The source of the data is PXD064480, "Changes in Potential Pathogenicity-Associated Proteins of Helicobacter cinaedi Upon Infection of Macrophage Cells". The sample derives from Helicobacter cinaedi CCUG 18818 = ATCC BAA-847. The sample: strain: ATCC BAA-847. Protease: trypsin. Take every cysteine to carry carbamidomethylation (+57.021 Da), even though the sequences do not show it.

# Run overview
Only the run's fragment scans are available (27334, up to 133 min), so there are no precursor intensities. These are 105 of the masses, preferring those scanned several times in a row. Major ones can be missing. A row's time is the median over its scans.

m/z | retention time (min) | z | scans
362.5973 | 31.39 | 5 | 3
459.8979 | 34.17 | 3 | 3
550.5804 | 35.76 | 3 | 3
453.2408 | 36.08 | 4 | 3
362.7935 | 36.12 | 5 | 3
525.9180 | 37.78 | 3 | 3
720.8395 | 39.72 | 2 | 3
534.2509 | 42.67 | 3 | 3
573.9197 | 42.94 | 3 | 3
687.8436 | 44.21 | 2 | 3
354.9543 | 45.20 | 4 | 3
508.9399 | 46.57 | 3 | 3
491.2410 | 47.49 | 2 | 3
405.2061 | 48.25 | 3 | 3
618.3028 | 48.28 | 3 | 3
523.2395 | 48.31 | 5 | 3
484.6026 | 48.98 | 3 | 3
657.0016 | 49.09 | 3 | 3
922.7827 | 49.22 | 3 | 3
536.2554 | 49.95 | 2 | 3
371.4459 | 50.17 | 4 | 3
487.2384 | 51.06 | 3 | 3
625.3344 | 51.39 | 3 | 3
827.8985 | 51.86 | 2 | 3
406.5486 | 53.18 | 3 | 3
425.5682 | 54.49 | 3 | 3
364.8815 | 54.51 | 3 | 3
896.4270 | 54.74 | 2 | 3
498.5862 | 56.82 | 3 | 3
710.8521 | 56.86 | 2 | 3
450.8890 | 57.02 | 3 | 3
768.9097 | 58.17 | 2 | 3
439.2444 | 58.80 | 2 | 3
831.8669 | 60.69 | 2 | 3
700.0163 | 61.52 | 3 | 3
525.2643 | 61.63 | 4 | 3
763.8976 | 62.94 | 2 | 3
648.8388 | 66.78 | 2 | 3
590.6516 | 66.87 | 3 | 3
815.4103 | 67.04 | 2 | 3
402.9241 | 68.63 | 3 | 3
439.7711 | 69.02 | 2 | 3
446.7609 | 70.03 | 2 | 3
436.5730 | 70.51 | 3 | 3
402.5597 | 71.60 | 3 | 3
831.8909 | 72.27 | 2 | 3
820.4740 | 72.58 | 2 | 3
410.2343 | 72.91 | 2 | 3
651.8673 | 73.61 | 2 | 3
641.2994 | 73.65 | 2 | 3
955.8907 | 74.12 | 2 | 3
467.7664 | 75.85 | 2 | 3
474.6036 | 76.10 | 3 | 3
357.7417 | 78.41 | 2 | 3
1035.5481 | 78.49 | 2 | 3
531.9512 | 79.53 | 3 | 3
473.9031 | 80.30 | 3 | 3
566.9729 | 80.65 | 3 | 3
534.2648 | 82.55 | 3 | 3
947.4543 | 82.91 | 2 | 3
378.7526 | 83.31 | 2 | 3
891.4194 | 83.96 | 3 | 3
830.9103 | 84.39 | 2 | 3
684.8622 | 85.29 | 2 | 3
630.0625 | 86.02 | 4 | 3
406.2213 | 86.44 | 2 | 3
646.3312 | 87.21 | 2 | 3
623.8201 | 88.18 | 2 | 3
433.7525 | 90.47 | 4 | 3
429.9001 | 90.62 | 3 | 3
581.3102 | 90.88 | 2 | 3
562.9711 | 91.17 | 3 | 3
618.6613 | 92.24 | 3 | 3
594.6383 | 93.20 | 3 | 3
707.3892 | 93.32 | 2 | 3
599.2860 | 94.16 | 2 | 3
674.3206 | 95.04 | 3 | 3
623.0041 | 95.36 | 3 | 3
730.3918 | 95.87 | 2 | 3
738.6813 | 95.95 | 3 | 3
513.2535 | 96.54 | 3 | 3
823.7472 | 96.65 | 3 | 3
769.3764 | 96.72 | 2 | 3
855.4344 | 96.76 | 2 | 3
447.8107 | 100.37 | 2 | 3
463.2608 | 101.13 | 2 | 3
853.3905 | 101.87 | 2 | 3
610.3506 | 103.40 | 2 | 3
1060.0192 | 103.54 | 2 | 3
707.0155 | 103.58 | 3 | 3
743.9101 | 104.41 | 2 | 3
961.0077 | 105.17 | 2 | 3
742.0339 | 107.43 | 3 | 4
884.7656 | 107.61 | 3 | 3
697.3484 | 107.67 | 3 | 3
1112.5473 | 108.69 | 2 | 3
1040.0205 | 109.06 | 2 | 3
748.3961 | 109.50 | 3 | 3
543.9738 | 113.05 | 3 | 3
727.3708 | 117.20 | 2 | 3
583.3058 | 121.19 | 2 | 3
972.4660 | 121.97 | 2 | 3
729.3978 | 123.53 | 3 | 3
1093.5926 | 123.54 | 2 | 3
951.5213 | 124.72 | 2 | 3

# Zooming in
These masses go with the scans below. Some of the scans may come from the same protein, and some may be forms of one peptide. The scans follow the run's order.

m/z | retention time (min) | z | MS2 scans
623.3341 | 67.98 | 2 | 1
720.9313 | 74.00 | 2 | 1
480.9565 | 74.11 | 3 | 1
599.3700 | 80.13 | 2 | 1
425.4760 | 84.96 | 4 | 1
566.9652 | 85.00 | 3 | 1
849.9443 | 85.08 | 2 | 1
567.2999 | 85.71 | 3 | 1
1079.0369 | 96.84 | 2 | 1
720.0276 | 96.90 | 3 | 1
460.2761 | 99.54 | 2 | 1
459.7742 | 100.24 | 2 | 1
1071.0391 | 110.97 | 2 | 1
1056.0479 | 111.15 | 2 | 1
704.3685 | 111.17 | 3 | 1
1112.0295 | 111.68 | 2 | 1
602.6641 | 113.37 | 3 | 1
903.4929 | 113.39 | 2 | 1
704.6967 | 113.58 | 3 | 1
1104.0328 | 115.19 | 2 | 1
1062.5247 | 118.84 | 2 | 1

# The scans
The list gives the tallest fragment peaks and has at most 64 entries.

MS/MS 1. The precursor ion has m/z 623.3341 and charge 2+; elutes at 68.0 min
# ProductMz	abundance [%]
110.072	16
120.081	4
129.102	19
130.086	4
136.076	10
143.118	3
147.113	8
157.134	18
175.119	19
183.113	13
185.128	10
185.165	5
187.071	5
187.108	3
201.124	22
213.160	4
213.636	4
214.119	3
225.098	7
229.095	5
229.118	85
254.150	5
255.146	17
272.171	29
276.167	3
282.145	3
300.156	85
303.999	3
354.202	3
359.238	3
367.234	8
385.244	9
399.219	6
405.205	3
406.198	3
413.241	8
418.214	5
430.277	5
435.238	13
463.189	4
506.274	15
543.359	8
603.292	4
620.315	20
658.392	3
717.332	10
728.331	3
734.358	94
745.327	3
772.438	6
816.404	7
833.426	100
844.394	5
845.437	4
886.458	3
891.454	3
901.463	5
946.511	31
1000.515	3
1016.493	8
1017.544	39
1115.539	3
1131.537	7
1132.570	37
Peak identities:
y1 +R	175.119
y2 +P	272.171
y3 +Y	435.238
y4 +A	506.274
y5 +N	620.315
y6 +N	734.358
y7 +V	833.426
y8 +L	946.511
y9 +A	1017.544
y10 +D	1132.570
b2 +ID	229.118
b3 +A	300.156
b4 +L	413.241
y2-NH3	255.146
y5-NH3	603.292
y6-NH3	717.332
y7-NH3	816.404
y9-NH3	1000.515
y10-NH3	1115.539
b3-H2O	282.145
a2	201.124
a4	385.244
AL-CO internal	157.134
AL internal	185.128
LV-CO internal	185.165
DA internal	187.071
LV internal	213.160
VN internal	214.119
NN internal	229.095
immonium Y	136.076
ID: IDALVNNAYPR, probability 99%
Source protein: Flagellin modification protein A (HCBAA847_1173, A0AAI8MMS7)
Probable second peptide in the scan: IDDENDLAAIR (2+, m/z 622.81): y3 359.238, y4 430.277, y5 543.359, y6 658.392

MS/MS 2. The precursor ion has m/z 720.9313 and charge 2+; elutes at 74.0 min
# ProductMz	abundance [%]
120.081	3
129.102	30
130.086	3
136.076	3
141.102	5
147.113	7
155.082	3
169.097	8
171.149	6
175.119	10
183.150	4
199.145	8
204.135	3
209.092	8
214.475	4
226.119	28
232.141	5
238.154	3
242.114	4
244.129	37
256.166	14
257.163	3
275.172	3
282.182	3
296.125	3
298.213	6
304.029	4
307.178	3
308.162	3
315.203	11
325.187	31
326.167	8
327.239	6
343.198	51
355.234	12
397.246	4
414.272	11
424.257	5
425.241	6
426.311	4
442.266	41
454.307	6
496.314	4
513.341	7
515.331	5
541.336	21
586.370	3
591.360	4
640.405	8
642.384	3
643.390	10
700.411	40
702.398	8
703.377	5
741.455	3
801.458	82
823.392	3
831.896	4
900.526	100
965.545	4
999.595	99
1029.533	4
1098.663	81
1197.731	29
Peak identities:
y1 +R	175.119
y2 +G	232.141
y5 +GLI	515.331
y6 +A	586.370
y7 +G	643.390
y8 +G	700.411
y9 +T	801.458
y10 +V	900.526
y11 +V	999.595
y12 +V	1098.663
y13 +V	1197.731
b2 +DK	244.129
b3 +V	343.198
b4 +V	442.266
b5 +V	541.336
b6 +V	640.405
b7 +T	741.455
b2-H2O	226.119
b3-H2O	325.187
b4-H2O	424.257
b4-NH3	425.241
b11-H2O	965.545
a3	315.203
a4	414.272
a5	513.341
VV-CO internal	171.149
VV internal	199.145
VVV internal	298.213
KVV internal	327.239
AGLI internal	355.234
ID: DKVVVVTGGAGLIGR, probability 99%
Source protein: Flagellin modification protein A (HCBAA847_1173, A0AAI8MMS7)

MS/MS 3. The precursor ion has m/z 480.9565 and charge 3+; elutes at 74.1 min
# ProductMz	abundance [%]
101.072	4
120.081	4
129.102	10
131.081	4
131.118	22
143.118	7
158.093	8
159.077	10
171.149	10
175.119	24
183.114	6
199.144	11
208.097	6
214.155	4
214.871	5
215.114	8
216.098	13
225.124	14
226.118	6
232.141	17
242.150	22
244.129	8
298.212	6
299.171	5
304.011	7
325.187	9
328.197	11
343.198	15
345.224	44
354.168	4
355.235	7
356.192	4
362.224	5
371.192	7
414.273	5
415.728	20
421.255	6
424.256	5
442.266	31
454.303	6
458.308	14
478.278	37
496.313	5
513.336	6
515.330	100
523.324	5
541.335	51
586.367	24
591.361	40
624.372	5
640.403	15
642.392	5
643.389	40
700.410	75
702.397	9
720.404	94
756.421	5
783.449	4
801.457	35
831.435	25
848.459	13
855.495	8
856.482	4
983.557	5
Same neutral mass as scan 2, in a different charge state and at about the same time. Recurring here: that scan's b6, y1, y2, y5, y6, y7, y8 and y9.
Peak identities:
y1 +R	175.119
y2 +G	232.141
y3 +I	345.224
y4 +L	458.308
y5 +G	515.330
y6 +A	586.367
y7 +G	643.389
y8 +G	700.410
y9 +T	801.457
b2 +DK	244.129
b3 +V	343.198
b4 +V	442.266
b5 +V	541.335
b6 +V	640.403
b9 +TGG	855.495
b11 +AG	983.557
y1-NH3	158.093
y2-NH3	215.114
y3-NH3	328.197
y9-H2O	783.449
b2-H2O	226.118
b3-H2O	325.187
b4-H2O	424.256
b5-H2O	523.324
b7-H2O++	362.224
a4	414.273
a5	513.336
TG-CO internal	131.081
TG internal	159.077
VV-CO internal	171.149
VV internal	199.144
TGG internal	216.098
AGL internal	242.150
VVV internal	298.212
GAGL internal	299.171
AGLI internal	355.235
ID: DKVVVVTGGAGLIGR, probability 99%
Source protein: Flagellin modification protein A (HCBAA847_1173, A0AAI8MMS7)

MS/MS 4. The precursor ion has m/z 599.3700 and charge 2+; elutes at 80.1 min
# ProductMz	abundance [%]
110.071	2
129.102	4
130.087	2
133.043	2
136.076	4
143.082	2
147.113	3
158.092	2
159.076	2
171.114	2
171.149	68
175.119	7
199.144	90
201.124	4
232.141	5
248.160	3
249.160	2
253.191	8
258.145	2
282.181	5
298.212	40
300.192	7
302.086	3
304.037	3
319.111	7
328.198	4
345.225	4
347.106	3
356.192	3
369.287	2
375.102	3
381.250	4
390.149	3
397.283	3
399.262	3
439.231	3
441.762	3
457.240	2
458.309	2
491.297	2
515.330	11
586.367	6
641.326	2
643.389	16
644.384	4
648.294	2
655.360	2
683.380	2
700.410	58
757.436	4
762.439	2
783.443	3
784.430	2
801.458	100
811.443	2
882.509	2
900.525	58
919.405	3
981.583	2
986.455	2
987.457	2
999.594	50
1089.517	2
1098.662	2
Compared with scan 3, the neutral mass is about 243.12 Da lighter. The peaks in common include that scan's y2, y3, y4, y5, y6, y7, y8 and y9. Shifted by that mass: scan 3's b4 to 199.144 (b2 here), b5 to 298.212 (b3 here), b6 to 397.283 (b4 here).
Peak identities:
y1 +R	175.119
y2 +G	232.141
y3 +I	345.225
y4 +L	458.309
y5 +G	515.330
y6 +A	586.367
y7 +G	643.389
y8 +G	700.410
y9 +T	801.458
y10 +V	900.525
y11 +V	999.594
y12 +V	1098.662
b2 +VV	199.144
b3 +V	298.212
b4 +V	397.283
y1-NH3	158.092
y3-NH3	328.198
y8-NH3	683.380
y9-H2O	783.443
y9-NH3	784.430
y10-H2O	882.509
y10-H2O++	441.762
y11-H2O	981.583
y11-H2O++	491.297
a2	171.149
a4	369.287
TG internal	159.076
GL internal	171.114
VT internal	201.124
VTG internal	258.145
VVT-H2O internal	282.181
VVT internal	300.192
VVVT internal	399.262
ID: VVVVTGGAGLIGR, probability 99%
Source protein: Flagellin modification protein A (HCBAA847_1173, A0AAI8MMS7)

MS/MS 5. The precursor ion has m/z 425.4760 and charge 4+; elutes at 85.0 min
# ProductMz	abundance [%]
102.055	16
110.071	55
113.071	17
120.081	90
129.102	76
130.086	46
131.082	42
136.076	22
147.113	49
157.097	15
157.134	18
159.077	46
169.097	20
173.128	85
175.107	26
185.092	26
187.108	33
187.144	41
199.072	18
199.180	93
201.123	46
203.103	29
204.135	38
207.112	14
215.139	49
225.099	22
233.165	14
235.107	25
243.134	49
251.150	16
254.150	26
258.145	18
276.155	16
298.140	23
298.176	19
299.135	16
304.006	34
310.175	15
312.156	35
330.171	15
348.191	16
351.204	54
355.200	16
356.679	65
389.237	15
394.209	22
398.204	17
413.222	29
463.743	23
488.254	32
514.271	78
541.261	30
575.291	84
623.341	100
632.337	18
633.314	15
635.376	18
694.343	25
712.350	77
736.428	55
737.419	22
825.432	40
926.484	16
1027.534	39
Peak identities:
y1 +K	147.113
y2 +G	204.135
y3 +F	351.204
y4 +H	488.254
y5 +S	575.291
y6 +H	712.350
y6++	356.679
y7 +L	825.432
y7++	413.222
y8 +T	926.484
y8++	463.743
y9 +T	1027.534
y9++	514.271
b2 +AS	159.077
y1-H2O	129.102
y1-NH3	130.086
y2-NH3	187.108
y6-H2O	694.343
b3-H2O	254.150
b6-H2O	541.261
a2	131.082
SL-CO internal	173.128
TT-CO internal	175.107
TT-H2O internal	185.092
IT-CO internal	187.144
SL internal	201.123
TT internal	203.103
IT internal	215.139
HS internal	225.099
LE internal	243.134
LH internal	251.150
immonium E	102.055
immonium H	110.071
immonium F	120.081
ID: ASLESAITTLHSHFGK, probability 99%
Source protein: Flagellin modification protein A (HCBAA847_1173, A0AAI8MMS7)

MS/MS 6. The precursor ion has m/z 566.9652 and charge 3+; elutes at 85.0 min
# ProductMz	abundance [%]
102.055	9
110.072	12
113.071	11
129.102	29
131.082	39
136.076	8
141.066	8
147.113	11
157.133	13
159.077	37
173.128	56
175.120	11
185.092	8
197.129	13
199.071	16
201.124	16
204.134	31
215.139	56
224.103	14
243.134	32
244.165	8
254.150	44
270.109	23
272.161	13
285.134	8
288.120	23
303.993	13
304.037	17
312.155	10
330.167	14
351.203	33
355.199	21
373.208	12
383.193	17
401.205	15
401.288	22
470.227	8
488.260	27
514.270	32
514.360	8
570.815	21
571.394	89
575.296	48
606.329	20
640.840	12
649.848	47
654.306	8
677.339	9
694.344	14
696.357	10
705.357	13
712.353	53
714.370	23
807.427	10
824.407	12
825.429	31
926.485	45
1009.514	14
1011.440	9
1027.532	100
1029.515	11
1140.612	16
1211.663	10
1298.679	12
Same neutral mass as scan 5, at another charge and at about the same time. The peaks in common include scan 5's y3, y4, y5, y6, y7, y8, y9 and y9++.
Peak identities:
y1 +K	147.113
y2 +G	204.134
y3 +F	351.203
y4 +H	488.260
y5 +S	575.296
y6 +H	712.353
y7 +L	825.429
y8 +T	926.485
y9 +T	1027.532
y9++	514.270
y10 +I	1140.612
y10++	570.815
y11 +A	1211.663
y12 +S	1298.679
y12++	649.848
y13++ +E	714.370
b2 +AS	159.077
b3 +L	272.161
b4 +E	401.205
y1-H2O	129.102
y6-H2O	694.344
y7-H2O	807.427
y9-H2O	1009.514
y12-H2O++	640.840
y13-H2O++	705.357
b2-H2O	141.066
b3-H2O	254.150
b4-H2O	383.193
b5-H2O	470.227
a2	131.082
a3	244.165
a4	373.208
SL-CO internal	173.128
IT-H2O internal	197.129
SL internal	201.124
IT internal	215.139
LE internal	243.134
ESA-H2O internal	270.109
HF internal	285.134
ESA internal	288.120
SLE-H2O internal	312.155
SLE internal	330.167
immonium E	102.055
immonium H	110.072
ID: ASLESAITTLHSHFGK, probability 99%
Source protein: Flagellin modification protein A (HCBAA847_1173, A0AAI8MMS7)

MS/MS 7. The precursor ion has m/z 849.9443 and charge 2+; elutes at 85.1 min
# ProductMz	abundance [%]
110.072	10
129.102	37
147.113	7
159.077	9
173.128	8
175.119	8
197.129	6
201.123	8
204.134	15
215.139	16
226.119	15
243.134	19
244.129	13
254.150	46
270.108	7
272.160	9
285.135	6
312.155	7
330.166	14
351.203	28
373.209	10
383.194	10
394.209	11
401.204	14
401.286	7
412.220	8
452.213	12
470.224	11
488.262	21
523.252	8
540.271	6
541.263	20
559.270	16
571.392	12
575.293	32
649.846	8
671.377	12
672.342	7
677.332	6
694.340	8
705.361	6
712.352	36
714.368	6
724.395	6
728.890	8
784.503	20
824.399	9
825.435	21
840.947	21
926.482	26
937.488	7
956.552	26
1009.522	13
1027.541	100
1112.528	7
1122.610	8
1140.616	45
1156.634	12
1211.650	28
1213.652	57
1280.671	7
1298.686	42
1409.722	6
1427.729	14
The same neutral mass as scan 6, at another charge and at about the same time. Recurring here: scan 6's y6, y7, y8, y9, y10, y12, y12++ and y13++.
Peak identities:
y1 +K	147.113
y2 +G	204.134
y3 +F	351.203
y4 +H	488.262
y5 +S	575.293
y6 +H	712.352
y7 +L	825.435
y8 +T	926.482
y9 +T	1027.541
y10 +I	1140.616
y12 +SA	1298.686
y12++	649.846
y13 +E	1427.729
y13++	714.368
b2 +AS	159.077
b3 +L	272.160
b4 +E	401.204
b6 +SA	559.270
y1-H2O	129.102
y6-H2O	694.340
y9-H2O	1009.522
y10-H2O	1122.610
y12-H2O	1280.671
y13-H2O	1409.722
y13-H2O++	705.361
b3-H2O	254.150
b4-H2O	383.194
b5-H2O	470.224
b6-H2O	541.263
a4	373.209
parent-H2O++	840.947
SL-CO internal	173.128
IT-H2O internal	197.129
SL internal	201.123
IT internal	215.139
LE internal	243.134
HF internal	285.135
SLE-H2O internal	312.155
SLE internal	330.166
immonium H	110.072
ID: ASLESAITTLHSHFGK, probability 99%
Source protein: Flagellin modification protein A (HCBAA847_1173, A0AAI8MMS7)

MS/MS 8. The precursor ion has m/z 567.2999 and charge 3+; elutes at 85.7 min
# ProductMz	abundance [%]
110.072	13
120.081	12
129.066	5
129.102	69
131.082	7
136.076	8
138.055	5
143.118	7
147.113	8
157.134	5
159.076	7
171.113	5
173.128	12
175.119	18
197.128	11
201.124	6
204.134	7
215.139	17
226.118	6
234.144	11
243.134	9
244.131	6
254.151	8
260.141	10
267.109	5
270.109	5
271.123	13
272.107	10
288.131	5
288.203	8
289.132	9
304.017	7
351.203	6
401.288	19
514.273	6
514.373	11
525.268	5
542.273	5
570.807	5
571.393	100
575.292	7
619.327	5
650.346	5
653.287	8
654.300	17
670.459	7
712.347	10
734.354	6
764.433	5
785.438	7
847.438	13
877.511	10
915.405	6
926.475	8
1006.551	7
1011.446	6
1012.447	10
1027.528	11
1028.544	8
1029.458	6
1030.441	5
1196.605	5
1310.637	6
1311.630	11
Peak identities:
y1 +K	147.113
y2 +G	204.134
y3 +F	351.203
y5 +SH	575.292
y6 +H	712.347
y8 +TL	926.475
y9 +T	1027.528
y9++	514.273
y10++ +I	570.807
b2 +AS	159.076
y1-H2O	129.102
b3-H2O	254.151
a2	131.082
immonium H	110.072
immonium F	120.081
ID: ASLESAITTLHSHFGK with an M+1 precursor, probability 99%
Source protein: Flagellin modification protein A (HCBAA847_1173, A0AAI8MMS7)

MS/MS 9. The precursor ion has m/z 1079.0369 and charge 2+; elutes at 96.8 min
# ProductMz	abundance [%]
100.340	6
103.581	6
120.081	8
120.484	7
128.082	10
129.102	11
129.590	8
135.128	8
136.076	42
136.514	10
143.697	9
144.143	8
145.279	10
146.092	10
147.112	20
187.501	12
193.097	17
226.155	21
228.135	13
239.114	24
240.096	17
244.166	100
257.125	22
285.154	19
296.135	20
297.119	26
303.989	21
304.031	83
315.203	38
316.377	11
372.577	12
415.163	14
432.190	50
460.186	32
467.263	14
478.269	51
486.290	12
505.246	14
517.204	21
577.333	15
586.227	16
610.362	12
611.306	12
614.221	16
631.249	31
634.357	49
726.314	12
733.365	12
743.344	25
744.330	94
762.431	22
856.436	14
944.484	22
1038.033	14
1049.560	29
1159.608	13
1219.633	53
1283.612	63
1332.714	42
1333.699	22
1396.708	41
Peak identities:
y1 +K	147.112
y2 +P	244.166
y3 +A	315.203
y4 +Y	478.269
y5 +V	577.333
y6 +G	634.357
y10	1049.560
y13 +ISM[Oxidation]	1396.708
b2 +QQ	257.125
y1-H2O	129.102
y2-H2O	226.155
y12-CH4SO	1219.633
y13-CH4SO	1332.714
b2-H2O	239.114
b2-NH3	240.096
b3-H2O	296.135
b3-NH3	297.119
b4-NH3	460.186
b5-NH3	517.204
b6-NH3	631.249
b7-H2O	743.344
b7-NH3	744.330
b8-H2O	856.436
NI internal	228.135
GNI internal	285.154
immonium Y	136.076
ID: QQGYGNIISM[Oxidation]SSIQGVYAPK, probability 99%
Source protein: Flagellin modification protein A (HCBAA847_1173, A0AAI8MMS7)

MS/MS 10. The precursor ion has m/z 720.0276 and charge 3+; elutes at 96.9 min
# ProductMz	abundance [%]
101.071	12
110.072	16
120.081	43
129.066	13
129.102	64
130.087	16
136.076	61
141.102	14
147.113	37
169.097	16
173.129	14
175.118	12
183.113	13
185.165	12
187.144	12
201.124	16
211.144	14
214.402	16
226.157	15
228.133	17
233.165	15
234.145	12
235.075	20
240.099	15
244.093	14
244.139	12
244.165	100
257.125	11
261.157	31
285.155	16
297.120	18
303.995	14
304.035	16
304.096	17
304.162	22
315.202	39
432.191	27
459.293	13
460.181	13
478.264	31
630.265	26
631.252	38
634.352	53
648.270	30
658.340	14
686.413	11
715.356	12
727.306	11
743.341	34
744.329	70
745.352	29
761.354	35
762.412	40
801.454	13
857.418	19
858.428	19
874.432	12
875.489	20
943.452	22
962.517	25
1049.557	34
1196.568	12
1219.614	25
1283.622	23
Peak identities:
y1 +K	147.113
y2 +P	244.165
y3 +A	315.202
y4 +Y	478.264
y6 +GV	634.352
y7 +Q	762.412
y8 +I	875.489
y9 +S	962.517
y10 +S	1049.557
y11 +M[Oxidation]	1196.568
y12 +S	1283.622
b2 +QQ	257.125
b6	648.270
b7 +I	761.354
b8 +I	874.432
y1-H2O	129.102
y1-NH3	130.087
b2-NH3	240.099
b3-NH3	297.120
b4-NH3	460.181
b6-H2O	630.265
b6-NH3	631.252
b7-H2O	743.341
b7-NH3	744.329
b8-NH3	857.418
b9-H2O	943.452
a1	101.071
AP-CO internal	141.102
AP internal	169.097
IS-CO internal	173.129
IS-H2O internal	183.113
IS internal	201.124
NI internal	228.133
SM[Oxidation] internal	235.075
GNI internal	285.155
immonium Y	136.076
b8-NH3 isotope	858.428
ID: QQGYGNIISM[Oxidation]SSIQGVYAPK with an M+1 precursor, probability 99%
Source protein: Flagellin modification protein A (HCBAA847_1173, A0AAI8MMS7)

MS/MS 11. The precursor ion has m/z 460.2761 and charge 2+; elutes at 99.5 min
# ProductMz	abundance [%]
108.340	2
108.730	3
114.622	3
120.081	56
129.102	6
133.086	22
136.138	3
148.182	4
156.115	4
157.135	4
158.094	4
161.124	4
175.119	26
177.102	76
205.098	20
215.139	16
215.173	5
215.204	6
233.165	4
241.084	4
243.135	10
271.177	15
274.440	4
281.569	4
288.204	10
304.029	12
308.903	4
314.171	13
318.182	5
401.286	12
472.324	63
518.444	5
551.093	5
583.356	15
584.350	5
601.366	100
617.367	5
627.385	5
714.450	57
Peak identities:
y1 +R	175.119
y2 +I	288.204
y3 +I	401.286
y4 +A	472.324
y5 +E	601.366
y6 +I	714.450
b2 +GF	205.098
b3 +I	318.182
y1-NH3	158.094
y2-NH3	271.177
y5-H2O	583.356
a2	177.102
IE-CO internal	215.139
IE internal	243.135
IEA internal	314.171
immonium F	120.081
ID: GFIEAIIR with an M+1 precursor, probability 99%
Source protein: Flagellin modification protein A (HCBAA847_1173, A0AAI8MMS7)

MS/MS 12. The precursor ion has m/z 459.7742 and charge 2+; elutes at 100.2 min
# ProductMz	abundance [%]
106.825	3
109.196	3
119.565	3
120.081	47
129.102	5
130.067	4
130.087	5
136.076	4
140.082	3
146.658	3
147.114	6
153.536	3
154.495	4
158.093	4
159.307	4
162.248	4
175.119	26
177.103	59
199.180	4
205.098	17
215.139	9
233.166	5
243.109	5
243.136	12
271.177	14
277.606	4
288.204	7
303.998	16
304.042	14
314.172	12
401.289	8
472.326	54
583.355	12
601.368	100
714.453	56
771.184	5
Peak identities:
y1 +R	175.119
y2 +I	288.204
y3 +I	401.289
y4 +A	472.326
y5 +E	601.368
y6 +I	714.453
b2 +GF	205.098
y1-NH3	158.093
y2-NH3	271.177
y5-H2O	583.355
a2	177.103
IE-CO internal	215.139
IE internal	243.136
IEA internal	314.172
immonium F	120.081
ID: GFIEAIIR, probability 99%
Source protein: Flagellin modification protein A (HCBAA847_1173, A0AAI8MMS7)

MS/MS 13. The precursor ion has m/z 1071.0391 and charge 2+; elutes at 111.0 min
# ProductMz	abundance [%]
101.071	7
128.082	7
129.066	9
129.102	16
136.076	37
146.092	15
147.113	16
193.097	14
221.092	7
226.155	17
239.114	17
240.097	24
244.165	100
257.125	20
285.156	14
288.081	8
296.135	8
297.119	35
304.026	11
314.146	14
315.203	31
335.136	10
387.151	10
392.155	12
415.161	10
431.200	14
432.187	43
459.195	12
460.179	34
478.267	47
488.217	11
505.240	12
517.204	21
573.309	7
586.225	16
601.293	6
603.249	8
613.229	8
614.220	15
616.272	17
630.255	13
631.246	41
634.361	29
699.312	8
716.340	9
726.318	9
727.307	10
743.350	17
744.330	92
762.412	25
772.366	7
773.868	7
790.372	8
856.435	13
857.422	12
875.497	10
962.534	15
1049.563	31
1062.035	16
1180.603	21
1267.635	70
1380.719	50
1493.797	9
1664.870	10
Against scan 9, this peptide measures about 16.00 Da lighter. The peaks in common include that scan's b2, y1, y2, y3, y4, y6 and y10. Shifted by that mass: that scan's y13 to 1380.719.
Peak identities:
y1 +K	147.113
y2 +P	244.165
y3 +A	315.203
y4 +Y	478.267
y6 +GV	634.361
y7 +Q	762.412
y8 +I	875.497
y9 +S	962.534
y10 +S	1049.563
y11 +M	1180.603
y12 +S	1267.635
y13 +I	1380.719
y14 +I	1493.797
y16 +GN	1664.870
b2 +QQ	257.125
b3 +G	314.146
y1-H2O	129.102
y2-H2O	226.155
b2-H2O	239.114
b2-NH3	240.097
b3-H2O	296.135
b3-NH3	297.119
b4-H2O	459.195
b4-NH3	460.179
b5-NH3	517.204
b6-NH3	631.246
b7-H2O	743.350
b7-NH3	744.330
b8-H2O	856.435
b8-NH3	857.422
a1	101.071
parent-H2O++	1062.035
GY-CO internal	193.097
GY internal	221.092
GNI internal	285.156
YGN internal	335.136
GYGN internal	392.155
immonium Y	136.076
ID: QQGYGNIISMSSIQGVYAPK, probability 99%
Source protein: Flagellin modification protein A (HCBAA847_1173, A0AAI8MMS7)

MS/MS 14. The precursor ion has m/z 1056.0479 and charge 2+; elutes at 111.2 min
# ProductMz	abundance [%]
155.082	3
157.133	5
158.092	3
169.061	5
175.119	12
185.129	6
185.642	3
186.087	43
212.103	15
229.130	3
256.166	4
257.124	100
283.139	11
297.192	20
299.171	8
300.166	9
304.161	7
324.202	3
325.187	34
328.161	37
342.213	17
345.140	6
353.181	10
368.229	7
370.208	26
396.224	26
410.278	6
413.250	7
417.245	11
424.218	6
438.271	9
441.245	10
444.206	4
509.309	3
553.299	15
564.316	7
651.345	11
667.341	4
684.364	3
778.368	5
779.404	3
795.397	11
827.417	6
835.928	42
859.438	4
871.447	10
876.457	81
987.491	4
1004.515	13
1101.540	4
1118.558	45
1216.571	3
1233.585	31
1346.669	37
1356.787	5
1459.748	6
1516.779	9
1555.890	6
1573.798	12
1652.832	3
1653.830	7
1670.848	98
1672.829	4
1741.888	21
Peak identities:
y1 +R	175.119
y2 +E	304.161
y3 +L	417.245
y4 +F	564.316
y5 +S	651.345
y6 +Q	779.404
y7 +P	876.457
y8 +Q	1004.515
y9 +N	1118.558
y10 +D	1233.585
y11 +L	1346.669
y12 +I	1459.748
y13 +G	1516.779
y14 +G	1573.798
y15 +P	1670.848
y15++	835.928
y16 +A	1741.888
y16++	871.447
b2 +AN	186.087
b3 +A	257.124
b4 +I	370.208
b5 +A	441.245
y7-NH3	859.438
y8-NH3	987.491
y9-NH3	1101.540
y15-H2O	1652.832
y15-NH3	1653.830
y15-NH3++	827.417
b2-NH3	169.061
b4-NH3	353.181
b5-NH3	424.218
a2	158.092
a3	229.130
a4	342.213
a5	413.250
PG internal	155.082
AI-CO internal	157.133
AI internal	185.129
PGG internal	212.103
AIA internal	256.166
APGG internal	283.139
NAI internal	299.171
PGGI internal	325.187
PGGIL internal	438.271
PGGILD internal	553.299
ID: ANAIAPGGILDNQPQSFLER, probability 99%
Source protein: Flagellin modification protein A (HCBAA847_1173, A0AAI8MMS7)

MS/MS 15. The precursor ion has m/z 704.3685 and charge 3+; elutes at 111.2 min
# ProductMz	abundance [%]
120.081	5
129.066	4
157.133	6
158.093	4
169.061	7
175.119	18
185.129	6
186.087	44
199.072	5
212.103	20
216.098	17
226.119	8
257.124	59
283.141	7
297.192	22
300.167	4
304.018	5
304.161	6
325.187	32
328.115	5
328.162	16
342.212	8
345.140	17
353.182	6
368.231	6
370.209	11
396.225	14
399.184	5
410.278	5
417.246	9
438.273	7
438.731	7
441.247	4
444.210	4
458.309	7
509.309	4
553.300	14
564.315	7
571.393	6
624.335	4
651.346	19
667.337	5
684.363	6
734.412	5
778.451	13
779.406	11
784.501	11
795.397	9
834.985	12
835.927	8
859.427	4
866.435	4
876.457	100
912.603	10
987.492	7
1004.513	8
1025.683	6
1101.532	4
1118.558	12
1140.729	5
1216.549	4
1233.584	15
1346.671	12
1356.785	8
The same neutral mass as scan 14, at another charge and at about the same time. Recurring here: scan 14's y5, y6, y7, y8, y9, y10, y11 and y15++.
Peak identities:
y1 +R	175.119
y2 +E	304.161
y3 +L	417.246
y4 +F	564.315
y5 +S	651.346
y6 +Q	779.406
y7 +P	876.457
y7++	438.731
y8 +Q	1004.513
y9 +N	1118.558
y10 +D	1233.584
y11 +L	1346.671
y15++	835.927
b2 +AN	186.087
b3 +A	257.124
b4 +I	370.209
b5 +A	441.247
y7-NH3	859.427
y8-NH3	987.492
y9-NH3	1101.532
y10-NH3	1216.549
b2-NH3	169.061
b4-NH3	353.182
a2	158.093
a4	342.212
AI-CO internal	157.133
AI internal	185.129
PGG internal	212.103
QP internal	226.119
APGG internal	283.141
PGGI internal	325.187
PGGIL internal	438.273
PGGILD internal	553.300
immonium F	120.081
ID: ANAIAPGGILDNQPQSFLER, probability 99%
Source protein: Flagellin modification protein A (HCBAA847_1173, A0AAI8MMS7)
Probable second peptide in the scan: TNEVIAQSEDIKNVIGIIR (3+, m/z 704.73): b2 216.098, b3 345.140, b4 444.210, y4 458.309, y5 571.393, y7 784.501, y8 912.603, y9 1025.683, y12 1356.785

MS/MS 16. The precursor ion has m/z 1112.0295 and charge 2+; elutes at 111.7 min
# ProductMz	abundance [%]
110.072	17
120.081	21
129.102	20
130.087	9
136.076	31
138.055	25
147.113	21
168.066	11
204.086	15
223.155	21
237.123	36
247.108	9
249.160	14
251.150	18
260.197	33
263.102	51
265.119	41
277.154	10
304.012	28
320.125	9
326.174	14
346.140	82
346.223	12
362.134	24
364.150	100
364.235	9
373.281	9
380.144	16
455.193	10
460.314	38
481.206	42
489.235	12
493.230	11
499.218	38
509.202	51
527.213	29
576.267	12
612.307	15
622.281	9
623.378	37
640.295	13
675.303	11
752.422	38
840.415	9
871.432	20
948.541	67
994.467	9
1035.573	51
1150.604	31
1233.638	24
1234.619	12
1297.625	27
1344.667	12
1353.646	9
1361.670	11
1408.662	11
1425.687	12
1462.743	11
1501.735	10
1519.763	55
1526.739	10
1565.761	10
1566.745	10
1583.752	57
Peak identities:
y1 +K	147.113
y2 +I	260.197
y3 +I	373.281
y4 +S	460.314
y5 +Y	623.378
y6 +E	752.422
y8 +PV	948.541
y9 +S	1035.573
y10 +D	1150.604
y11 +M[Oxidation]	1297.625
y12 +Q	1425.687
y13 +T	1526.739
y14 +G	1583.752
b2 +FD	263.102
b3 +T	364.150
b4 +Y	527.213
b5 +I	640.295
y1-H2O	129.102
y1-NH3	130.087
y11-CH4SO	1233.638
y12-NH3	1408.662
y13-CH4SO	1462.743
y14-CH4SO	1519.763
y14-H2O	1565.761
y14-NH3	1566.745
y15-NH3++	840.415
b3-H2O	346.140
b4-H2O	509.202
b5-H2O	622.281
a4	499.218
a5	612.307
TY-CO internal	237.123
TY-H2O internal	247.108
YI-CO internal	249.160
TY internal	265.119
YI internal	277.154
PVE internal	326.174
DTY-H2O internal	362.134
DTY internal	380.144
PVEY internal	489.235
DTYI internal	493.230
PVEYS internal	576.267
immonium F	120.081
immonium Y	136.076
ID: FDTYIGTQM[Oxidation]DSPVEYSIIK, probability 99%
Source protein: Flagellin modification protein A (HCBAA847_1173, A0AAI8MMS7)

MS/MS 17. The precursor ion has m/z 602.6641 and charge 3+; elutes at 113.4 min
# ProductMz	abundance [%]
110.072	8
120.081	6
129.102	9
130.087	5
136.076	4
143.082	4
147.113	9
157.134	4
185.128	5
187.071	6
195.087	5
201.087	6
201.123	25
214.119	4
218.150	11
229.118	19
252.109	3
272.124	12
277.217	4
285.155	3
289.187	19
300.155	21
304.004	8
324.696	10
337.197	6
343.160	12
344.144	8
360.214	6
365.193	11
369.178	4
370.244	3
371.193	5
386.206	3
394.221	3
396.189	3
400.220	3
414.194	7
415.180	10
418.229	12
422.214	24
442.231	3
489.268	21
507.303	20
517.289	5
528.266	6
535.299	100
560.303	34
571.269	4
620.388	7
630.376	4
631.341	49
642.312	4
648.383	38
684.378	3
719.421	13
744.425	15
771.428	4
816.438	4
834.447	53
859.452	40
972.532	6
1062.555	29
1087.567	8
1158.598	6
Peak identities:
y1 +K	147.113
y2 +A	218.150
y3 +A	289.187
y4 +E	418.229
y5 +A	489.268
y6 +A	560.303
y7 +A	631.341
y8 +L	744.425
y9 +D	859.452
y10 +I	972.532
y11 +D	1087.567
y12 +A	1158.598
b2 +HG	195.087
b3 +G	252.109
b4 +I	365.193
b5 +G	422.214
b6 +I	535.299
b7 +I	648.383
b7++	324.696
b8 +A	719.421
b8++	360.214
b9 +D	834.447
b11 +ID	1062.555
y1-H2O	129.102
y1-NH3	130.087
y2-NH3	201.123
y4-H2O	400.220
y14-NH3++	684.378
b6-H2O	517.289
b7-H2O	630.376
b9-H2O	816.438
a4	337.197
a5	394.221
a6	507.303
a7	620.388
AA internal	143.082
IA-CO internal	157.134
IA internal	185.128
AD internal	187.071
AE internal	201.087
AAA internal	214.119
DI internal	229.118
AAE internal	272.124
GGIG internal	285.155
IAD internal	300.155
AAAE internal	343.160
DID internal	344.144
DLAA internal	371.193
ADID internal	415.180
immonium H	110.072
ID: HGGIGIIADIDLAAAEAAK, probability 99%
Source protein: Flagellin modification protein A (HCBAA847_1173, A0AAI8MMS7)

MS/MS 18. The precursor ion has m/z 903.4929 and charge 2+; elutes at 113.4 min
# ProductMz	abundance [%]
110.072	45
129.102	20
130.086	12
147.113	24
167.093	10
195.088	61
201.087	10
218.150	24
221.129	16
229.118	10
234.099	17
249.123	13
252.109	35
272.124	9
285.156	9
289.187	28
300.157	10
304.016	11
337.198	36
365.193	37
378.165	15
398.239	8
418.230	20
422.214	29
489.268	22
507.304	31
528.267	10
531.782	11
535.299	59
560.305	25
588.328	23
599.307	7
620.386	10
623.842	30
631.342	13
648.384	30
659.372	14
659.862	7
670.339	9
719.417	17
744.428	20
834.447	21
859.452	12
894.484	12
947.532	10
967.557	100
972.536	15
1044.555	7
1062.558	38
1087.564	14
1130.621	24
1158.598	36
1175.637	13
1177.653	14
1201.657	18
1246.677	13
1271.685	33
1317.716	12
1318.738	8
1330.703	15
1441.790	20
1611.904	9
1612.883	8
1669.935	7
The same neutral mass as scan 17, at another charge and at about the same time. Recurring here: that scan's y5, y6, y7, y8, y9, y10, y11 and y12.
Peak identities:
y1 +K	147.113
y2 +A	218.150
y3 +A	289.187
y4 +E	418.230
y5 +A	489.268
y6 +A	560.305
y7 +A	631.342
y8 +L	744.428
y9 +D	859.452
y10 +I	972.536
y11 +D	1087.564
y12 +A	1158.598
y13 +I	1271.685
y15 +GI	1441.790
y17 +GI	1611.904
b2 +HG	195.088
b3 +G	252.109
b4 +I	365.193
b5 +G	422.214
b6 +I	535.299
b7 +I	648.384
b8 +A	719.417
b9 +D	834.447
b10 +I	947.532
b11 +D	1062.558
b11++	531.782
b12 +L	1175.637
b12++	588.328
b13 +A	1246.677
b13++	623.842
b14 +A	1317.716
y1-H2O	129.102
y1-NH3	130.086
b3-H2O	234.099
b11-H2O	1044.555
a2	167.093
a4	337.198
a6	507.304
a7	620.386
parent-H2O++	894.484
AE internal	201.087
DI internal	229.118
AAE internal	272.124
GGIG internal	285.156
IAD internal	300.157
immonium H	110.072
ID: HGGIGIIADIDLAAAEAAK, probability 99%
Source protein: Flagellin modification protein A (HCBAA847_1173, A0AAI8MMS7)

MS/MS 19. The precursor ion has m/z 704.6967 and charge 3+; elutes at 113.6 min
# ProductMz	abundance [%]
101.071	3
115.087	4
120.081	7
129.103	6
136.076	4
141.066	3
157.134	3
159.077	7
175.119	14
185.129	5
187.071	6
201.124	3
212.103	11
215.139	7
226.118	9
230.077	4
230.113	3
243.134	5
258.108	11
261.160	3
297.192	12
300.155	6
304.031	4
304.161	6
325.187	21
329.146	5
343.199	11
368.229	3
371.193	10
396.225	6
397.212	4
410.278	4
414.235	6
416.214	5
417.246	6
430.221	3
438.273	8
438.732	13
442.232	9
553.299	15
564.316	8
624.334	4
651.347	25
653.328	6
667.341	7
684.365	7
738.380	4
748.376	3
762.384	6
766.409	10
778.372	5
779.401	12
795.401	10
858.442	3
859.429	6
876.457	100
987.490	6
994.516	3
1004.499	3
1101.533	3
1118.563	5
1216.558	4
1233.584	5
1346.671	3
Relative to scan 15, this peptide measures about 0.98 Da heavier. Recurring here: that scan's y4, y5, y6, y7, y7++, y9, y10 and y11. Moved by the same mass: scan 15's b2 to 187.071, b3 to 258.108, b4 to 371.193, b5 to 442.232.
Peak identities:
y1 +R	175.119
y2 +E	304.161
y3 +L	417.246
y4 +F	564.316
y5 +S	651.347
y6 +Q	779.401
y7 +P	876.457
y7++	438.732
y9 +NQ	1118.563
y10 +D	1233.584
y11 +L	1346.671
b2 +AN[Deamidated]	187.071
b3 +A	258.108
b4 +I	371.193
b5 +A	442.232
b8 +PGG	653.328
b9 +I	766.409
b11 +LD	994.516
y6-NH3	762.384
y7-H2O	858.442
y7-NH3	859.429
y7-NH3++	430.221
y8-NH3	987.490
y9-NH3	1101.533
y10-NH3	1216.558
a2	159.077
a3	230.113
a4	343.199
a5	414.235
AI-CO internal	157.134
AI internal	185.129
PGG internal	212.103
LE-CO internal	215.139
QP internal	226.118
DN internal	230.077
LE internal	243.134
FL internal	261.160
N[Deamidated]AI internal	300.155
PGGI internal	325.187
PGGIL internal	438.273
PGGILD internal	553.299
immonium Q	101.071
immonium F	120.081
ID: AN[Deamidated]AIAPGGILDNQPQSFLER, probability 98%
Source protein: Flagellin modification protein A (HCBAA847_1173, A0AAI8MMS7)

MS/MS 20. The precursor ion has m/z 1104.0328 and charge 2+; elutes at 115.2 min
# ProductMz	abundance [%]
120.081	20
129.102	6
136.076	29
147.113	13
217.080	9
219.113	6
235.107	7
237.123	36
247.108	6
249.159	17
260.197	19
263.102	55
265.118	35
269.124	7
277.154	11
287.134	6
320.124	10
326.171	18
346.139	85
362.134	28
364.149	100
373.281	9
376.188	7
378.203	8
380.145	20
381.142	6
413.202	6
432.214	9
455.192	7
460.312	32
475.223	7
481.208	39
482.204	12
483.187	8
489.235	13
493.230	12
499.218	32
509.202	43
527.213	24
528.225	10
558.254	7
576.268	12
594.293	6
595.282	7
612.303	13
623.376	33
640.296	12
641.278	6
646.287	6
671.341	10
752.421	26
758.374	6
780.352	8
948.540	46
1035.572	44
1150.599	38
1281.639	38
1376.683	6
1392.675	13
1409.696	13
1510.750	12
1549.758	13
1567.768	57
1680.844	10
Against scan 16, this peptide measures about 15.99 Da lighter. Shared peaks include that scan's y2, y3, y4, y5, y6, y8, y9 and y10. Shifted by that mass: that scan's y11 to 1281.639, y12 to 1409.696, y13 to 1510.750, y14 to 1567.768.
Peak identities:
y1 +K	147.113
y2 +I	260.197
y3 +I	373.281
y4 +S	460.312
y5 +Y	623.376
y6 +E	752.421
y8 +PV	948.540
y9 +S	1035.572
y10 +D	1150.599
y11 +M	1281.639
y12 +Q	1409.696
y13 +T	1510.750
y14 +G	1567.768
y15 +I	1680.844
b2 +FD	263.102
b3 +T	364.149
b4 +Y	527.213
b5 +I	640.296
y1-H2O	129.102
y12-NH3	1392.675
y14-H2O	1549.758
b3-H2O	346.139
b4-H2O	509.202
b7-H2O	780.352
a2	235.107
a4	499.218
a5	612.303
DT internal	217.080
TY-CO internal	237.123
TY-H2O internal	247.108
YI-CO internal	249.159
TY internal	265.118
GTQ-H2O internal	269.124
YI internal	277.154
GTQ internal	287.134
PVE internal	326.171
DTY-H2O internal	362.134
TYI internal	378.203
DTY internal	380.145
SPVE internal	413.202
PVEY internal	489.235
DTYI internal	493.230
PVEYS internal	576.268
immonium F	120.081
immonium Y	136.076
ID: FDTYIGTQMDSPVEYSIIK, probability 99%
Source protein: Flagellin modification protein A (HCBAA847_1173, A0AAI8MMS7)

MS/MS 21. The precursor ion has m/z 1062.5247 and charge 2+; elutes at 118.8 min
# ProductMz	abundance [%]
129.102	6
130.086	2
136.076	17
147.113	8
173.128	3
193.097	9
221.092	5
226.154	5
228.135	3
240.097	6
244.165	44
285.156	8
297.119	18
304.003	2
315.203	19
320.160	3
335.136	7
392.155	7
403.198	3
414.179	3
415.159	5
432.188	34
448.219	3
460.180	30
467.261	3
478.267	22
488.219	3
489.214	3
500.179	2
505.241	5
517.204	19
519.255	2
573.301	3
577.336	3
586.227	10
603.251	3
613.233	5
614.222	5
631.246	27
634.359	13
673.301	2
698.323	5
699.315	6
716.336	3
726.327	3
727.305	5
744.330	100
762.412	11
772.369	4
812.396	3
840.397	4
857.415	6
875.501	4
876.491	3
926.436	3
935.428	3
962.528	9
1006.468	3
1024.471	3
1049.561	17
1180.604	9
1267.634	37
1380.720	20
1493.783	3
Relative to scan 13, the neutral mass is about 17.03 Da lighter. The peaks in common include scan 13's y6, y7, y8, y9, y10, y11, y12 and y13. Moved by the same mass: that scan's b2 to 240.097, b3 to 297.119.
Peak identities:
y1 +K	147.113
y2 +P	244.165
y3 +A	315.203
y4 +Y	478.267
y5 +V	577.336
y6 +G	634.359
y7 +Q	762.412
y8 +I	875.501
y9 +S	962.528
y10 +S	1049.561
y11 +M	1180.604
y12 +S	1267.634
y13 +I	1380.720
b2 +[Gln->pyro-Glu]-QQ	240.097
b3 +G	297.119
b4 +Y	460.180
b5 +G	517.204
b6 +N	631.246
b7 +I	744.330
b8 +I	857.415
y1-H2O	129.102
y1-NH3	130.086
y2-H2O	226.154
b5-NH3	500.179
b6-H2O	613.233
b6-NH3	614.222
b7-H2O	726.327
b7-NH3	727.305
b9-H2O	926.436
a4	432.188
a6	603.251
a7	716.336
GY-CO internal	193.097
GY internal	221.092
NI internal	228.135
GNI internal	285.156
GVY internal	320.160
YGN internal	335.136
GYGN internal	392.155
YGNI internal	448.219
immonium Y	136.076
ID: [Gln->pyro-Glu]-QQGYGNIISMSSIQGVYAPK, probability 99%
Source protein: Flagellin modification protein A (HCBAA847_1173, A0AAI8MMS7)

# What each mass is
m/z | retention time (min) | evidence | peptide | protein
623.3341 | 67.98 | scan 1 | IDALVNNAYPR | Flagellin modification protein A (A0AAI8MMS7)
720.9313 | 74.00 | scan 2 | DKVVVVTGGAGLIGR | Flagellin modification protein A (A0AAI8MMS7)
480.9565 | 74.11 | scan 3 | DKVVVVTGGAGLIGR | Flagellin modification protein A (A0AAI8MMS7)
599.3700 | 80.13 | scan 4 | VVVVTGGAGLIGR | Flagellin modification protein A (A0AAI8MMS7)
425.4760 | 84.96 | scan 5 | ASLESAITTLHSHFGK | Flagellin modification protein A (A0AAI8MMS7)
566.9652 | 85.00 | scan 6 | ASLESAITTLHSHFGK | Flagellin modification protein A (A0AAI8MMS7)
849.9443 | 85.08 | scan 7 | ASLESAITTLHSHFGK | Flagellin modification protein A (A0AAI8MMS7)
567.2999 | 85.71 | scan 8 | ASLESAITTLHSHFGK with an M+1 precursor | Flagellin modification protein A (A0AAI8MMS7)
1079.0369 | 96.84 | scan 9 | QQGYGNIISM[Oxidation]SSIQGVYAPK | Flagellin modification protein A (A0AAI8MMS7)
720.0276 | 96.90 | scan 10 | QQGYGNIISM[Oxidation]SSIQGVYAPK with an M+1 precursor | Flagellin modification protein A (A0AAI8MMS7)
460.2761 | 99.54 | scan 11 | GFIEAIIR with an M+1 precursor | Flagellin modification protein A (A0AAI8MMS7)
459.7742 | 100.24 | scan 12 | GFIEAIIR | Flagellin modification protein A (A0AAI8MMS7)
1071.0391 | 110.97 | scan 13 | QQGYGNIISMSSIQGVYAPK | Flagellin modification protein A (A0AAI8MMS7)
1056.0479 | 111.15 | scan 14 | ANAIAPGGILDNQPQSFLER | Flagellin modification protein A (A0AAI8MMS7)
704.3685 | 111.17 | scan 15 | ANAIAPGGILDNQPQSFLER | Flagellin modification protein A (A0AAI8MMS7)
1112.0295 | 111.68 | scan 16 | FDTYIGTQM[Oxidation]DSPVEYSIIK | Flagellin modification protein A (A0AAI8MMS7)
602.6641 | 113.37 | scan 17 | HGGIGIIADIDLAAAEAAK | Flagellin modification protein A (A0AAI8MMS7)
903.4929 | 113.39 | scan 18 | HGGIGIIADIDLAAAEAAK | Flagellin modification protein A (A0AAI8MMS7)
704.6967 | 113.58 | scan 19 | AN[Deamidated]AIAPGGILDNQPQSFLER | Flagellin modification protein A (A0AAI8MMS7)
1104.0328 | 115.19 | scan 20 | FDTYIGTQMDSPVEYSIIK | Flagellin modification protein A (A0AAI8MMS7)
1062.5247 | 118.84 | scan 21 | [Gln->pyro-Glu]-QQGYGNIISMSSIQGVYAPK | Flagellin modification protein A (A0AAI8MMS7)

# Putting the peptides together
- Scans 1, 2, 3, 4, 5, 6, 7, 8, 9, 10, 11, 12, 13, 14, 15, 16, 17, 18, 19, 20 and 21: 9 peptides of Flagellin modification protein A (HCBAA847_1173, A0AAI8MMS7). These scans cover residues 5-46, 74-100, 141-179 and 200-219 of its 263 residues.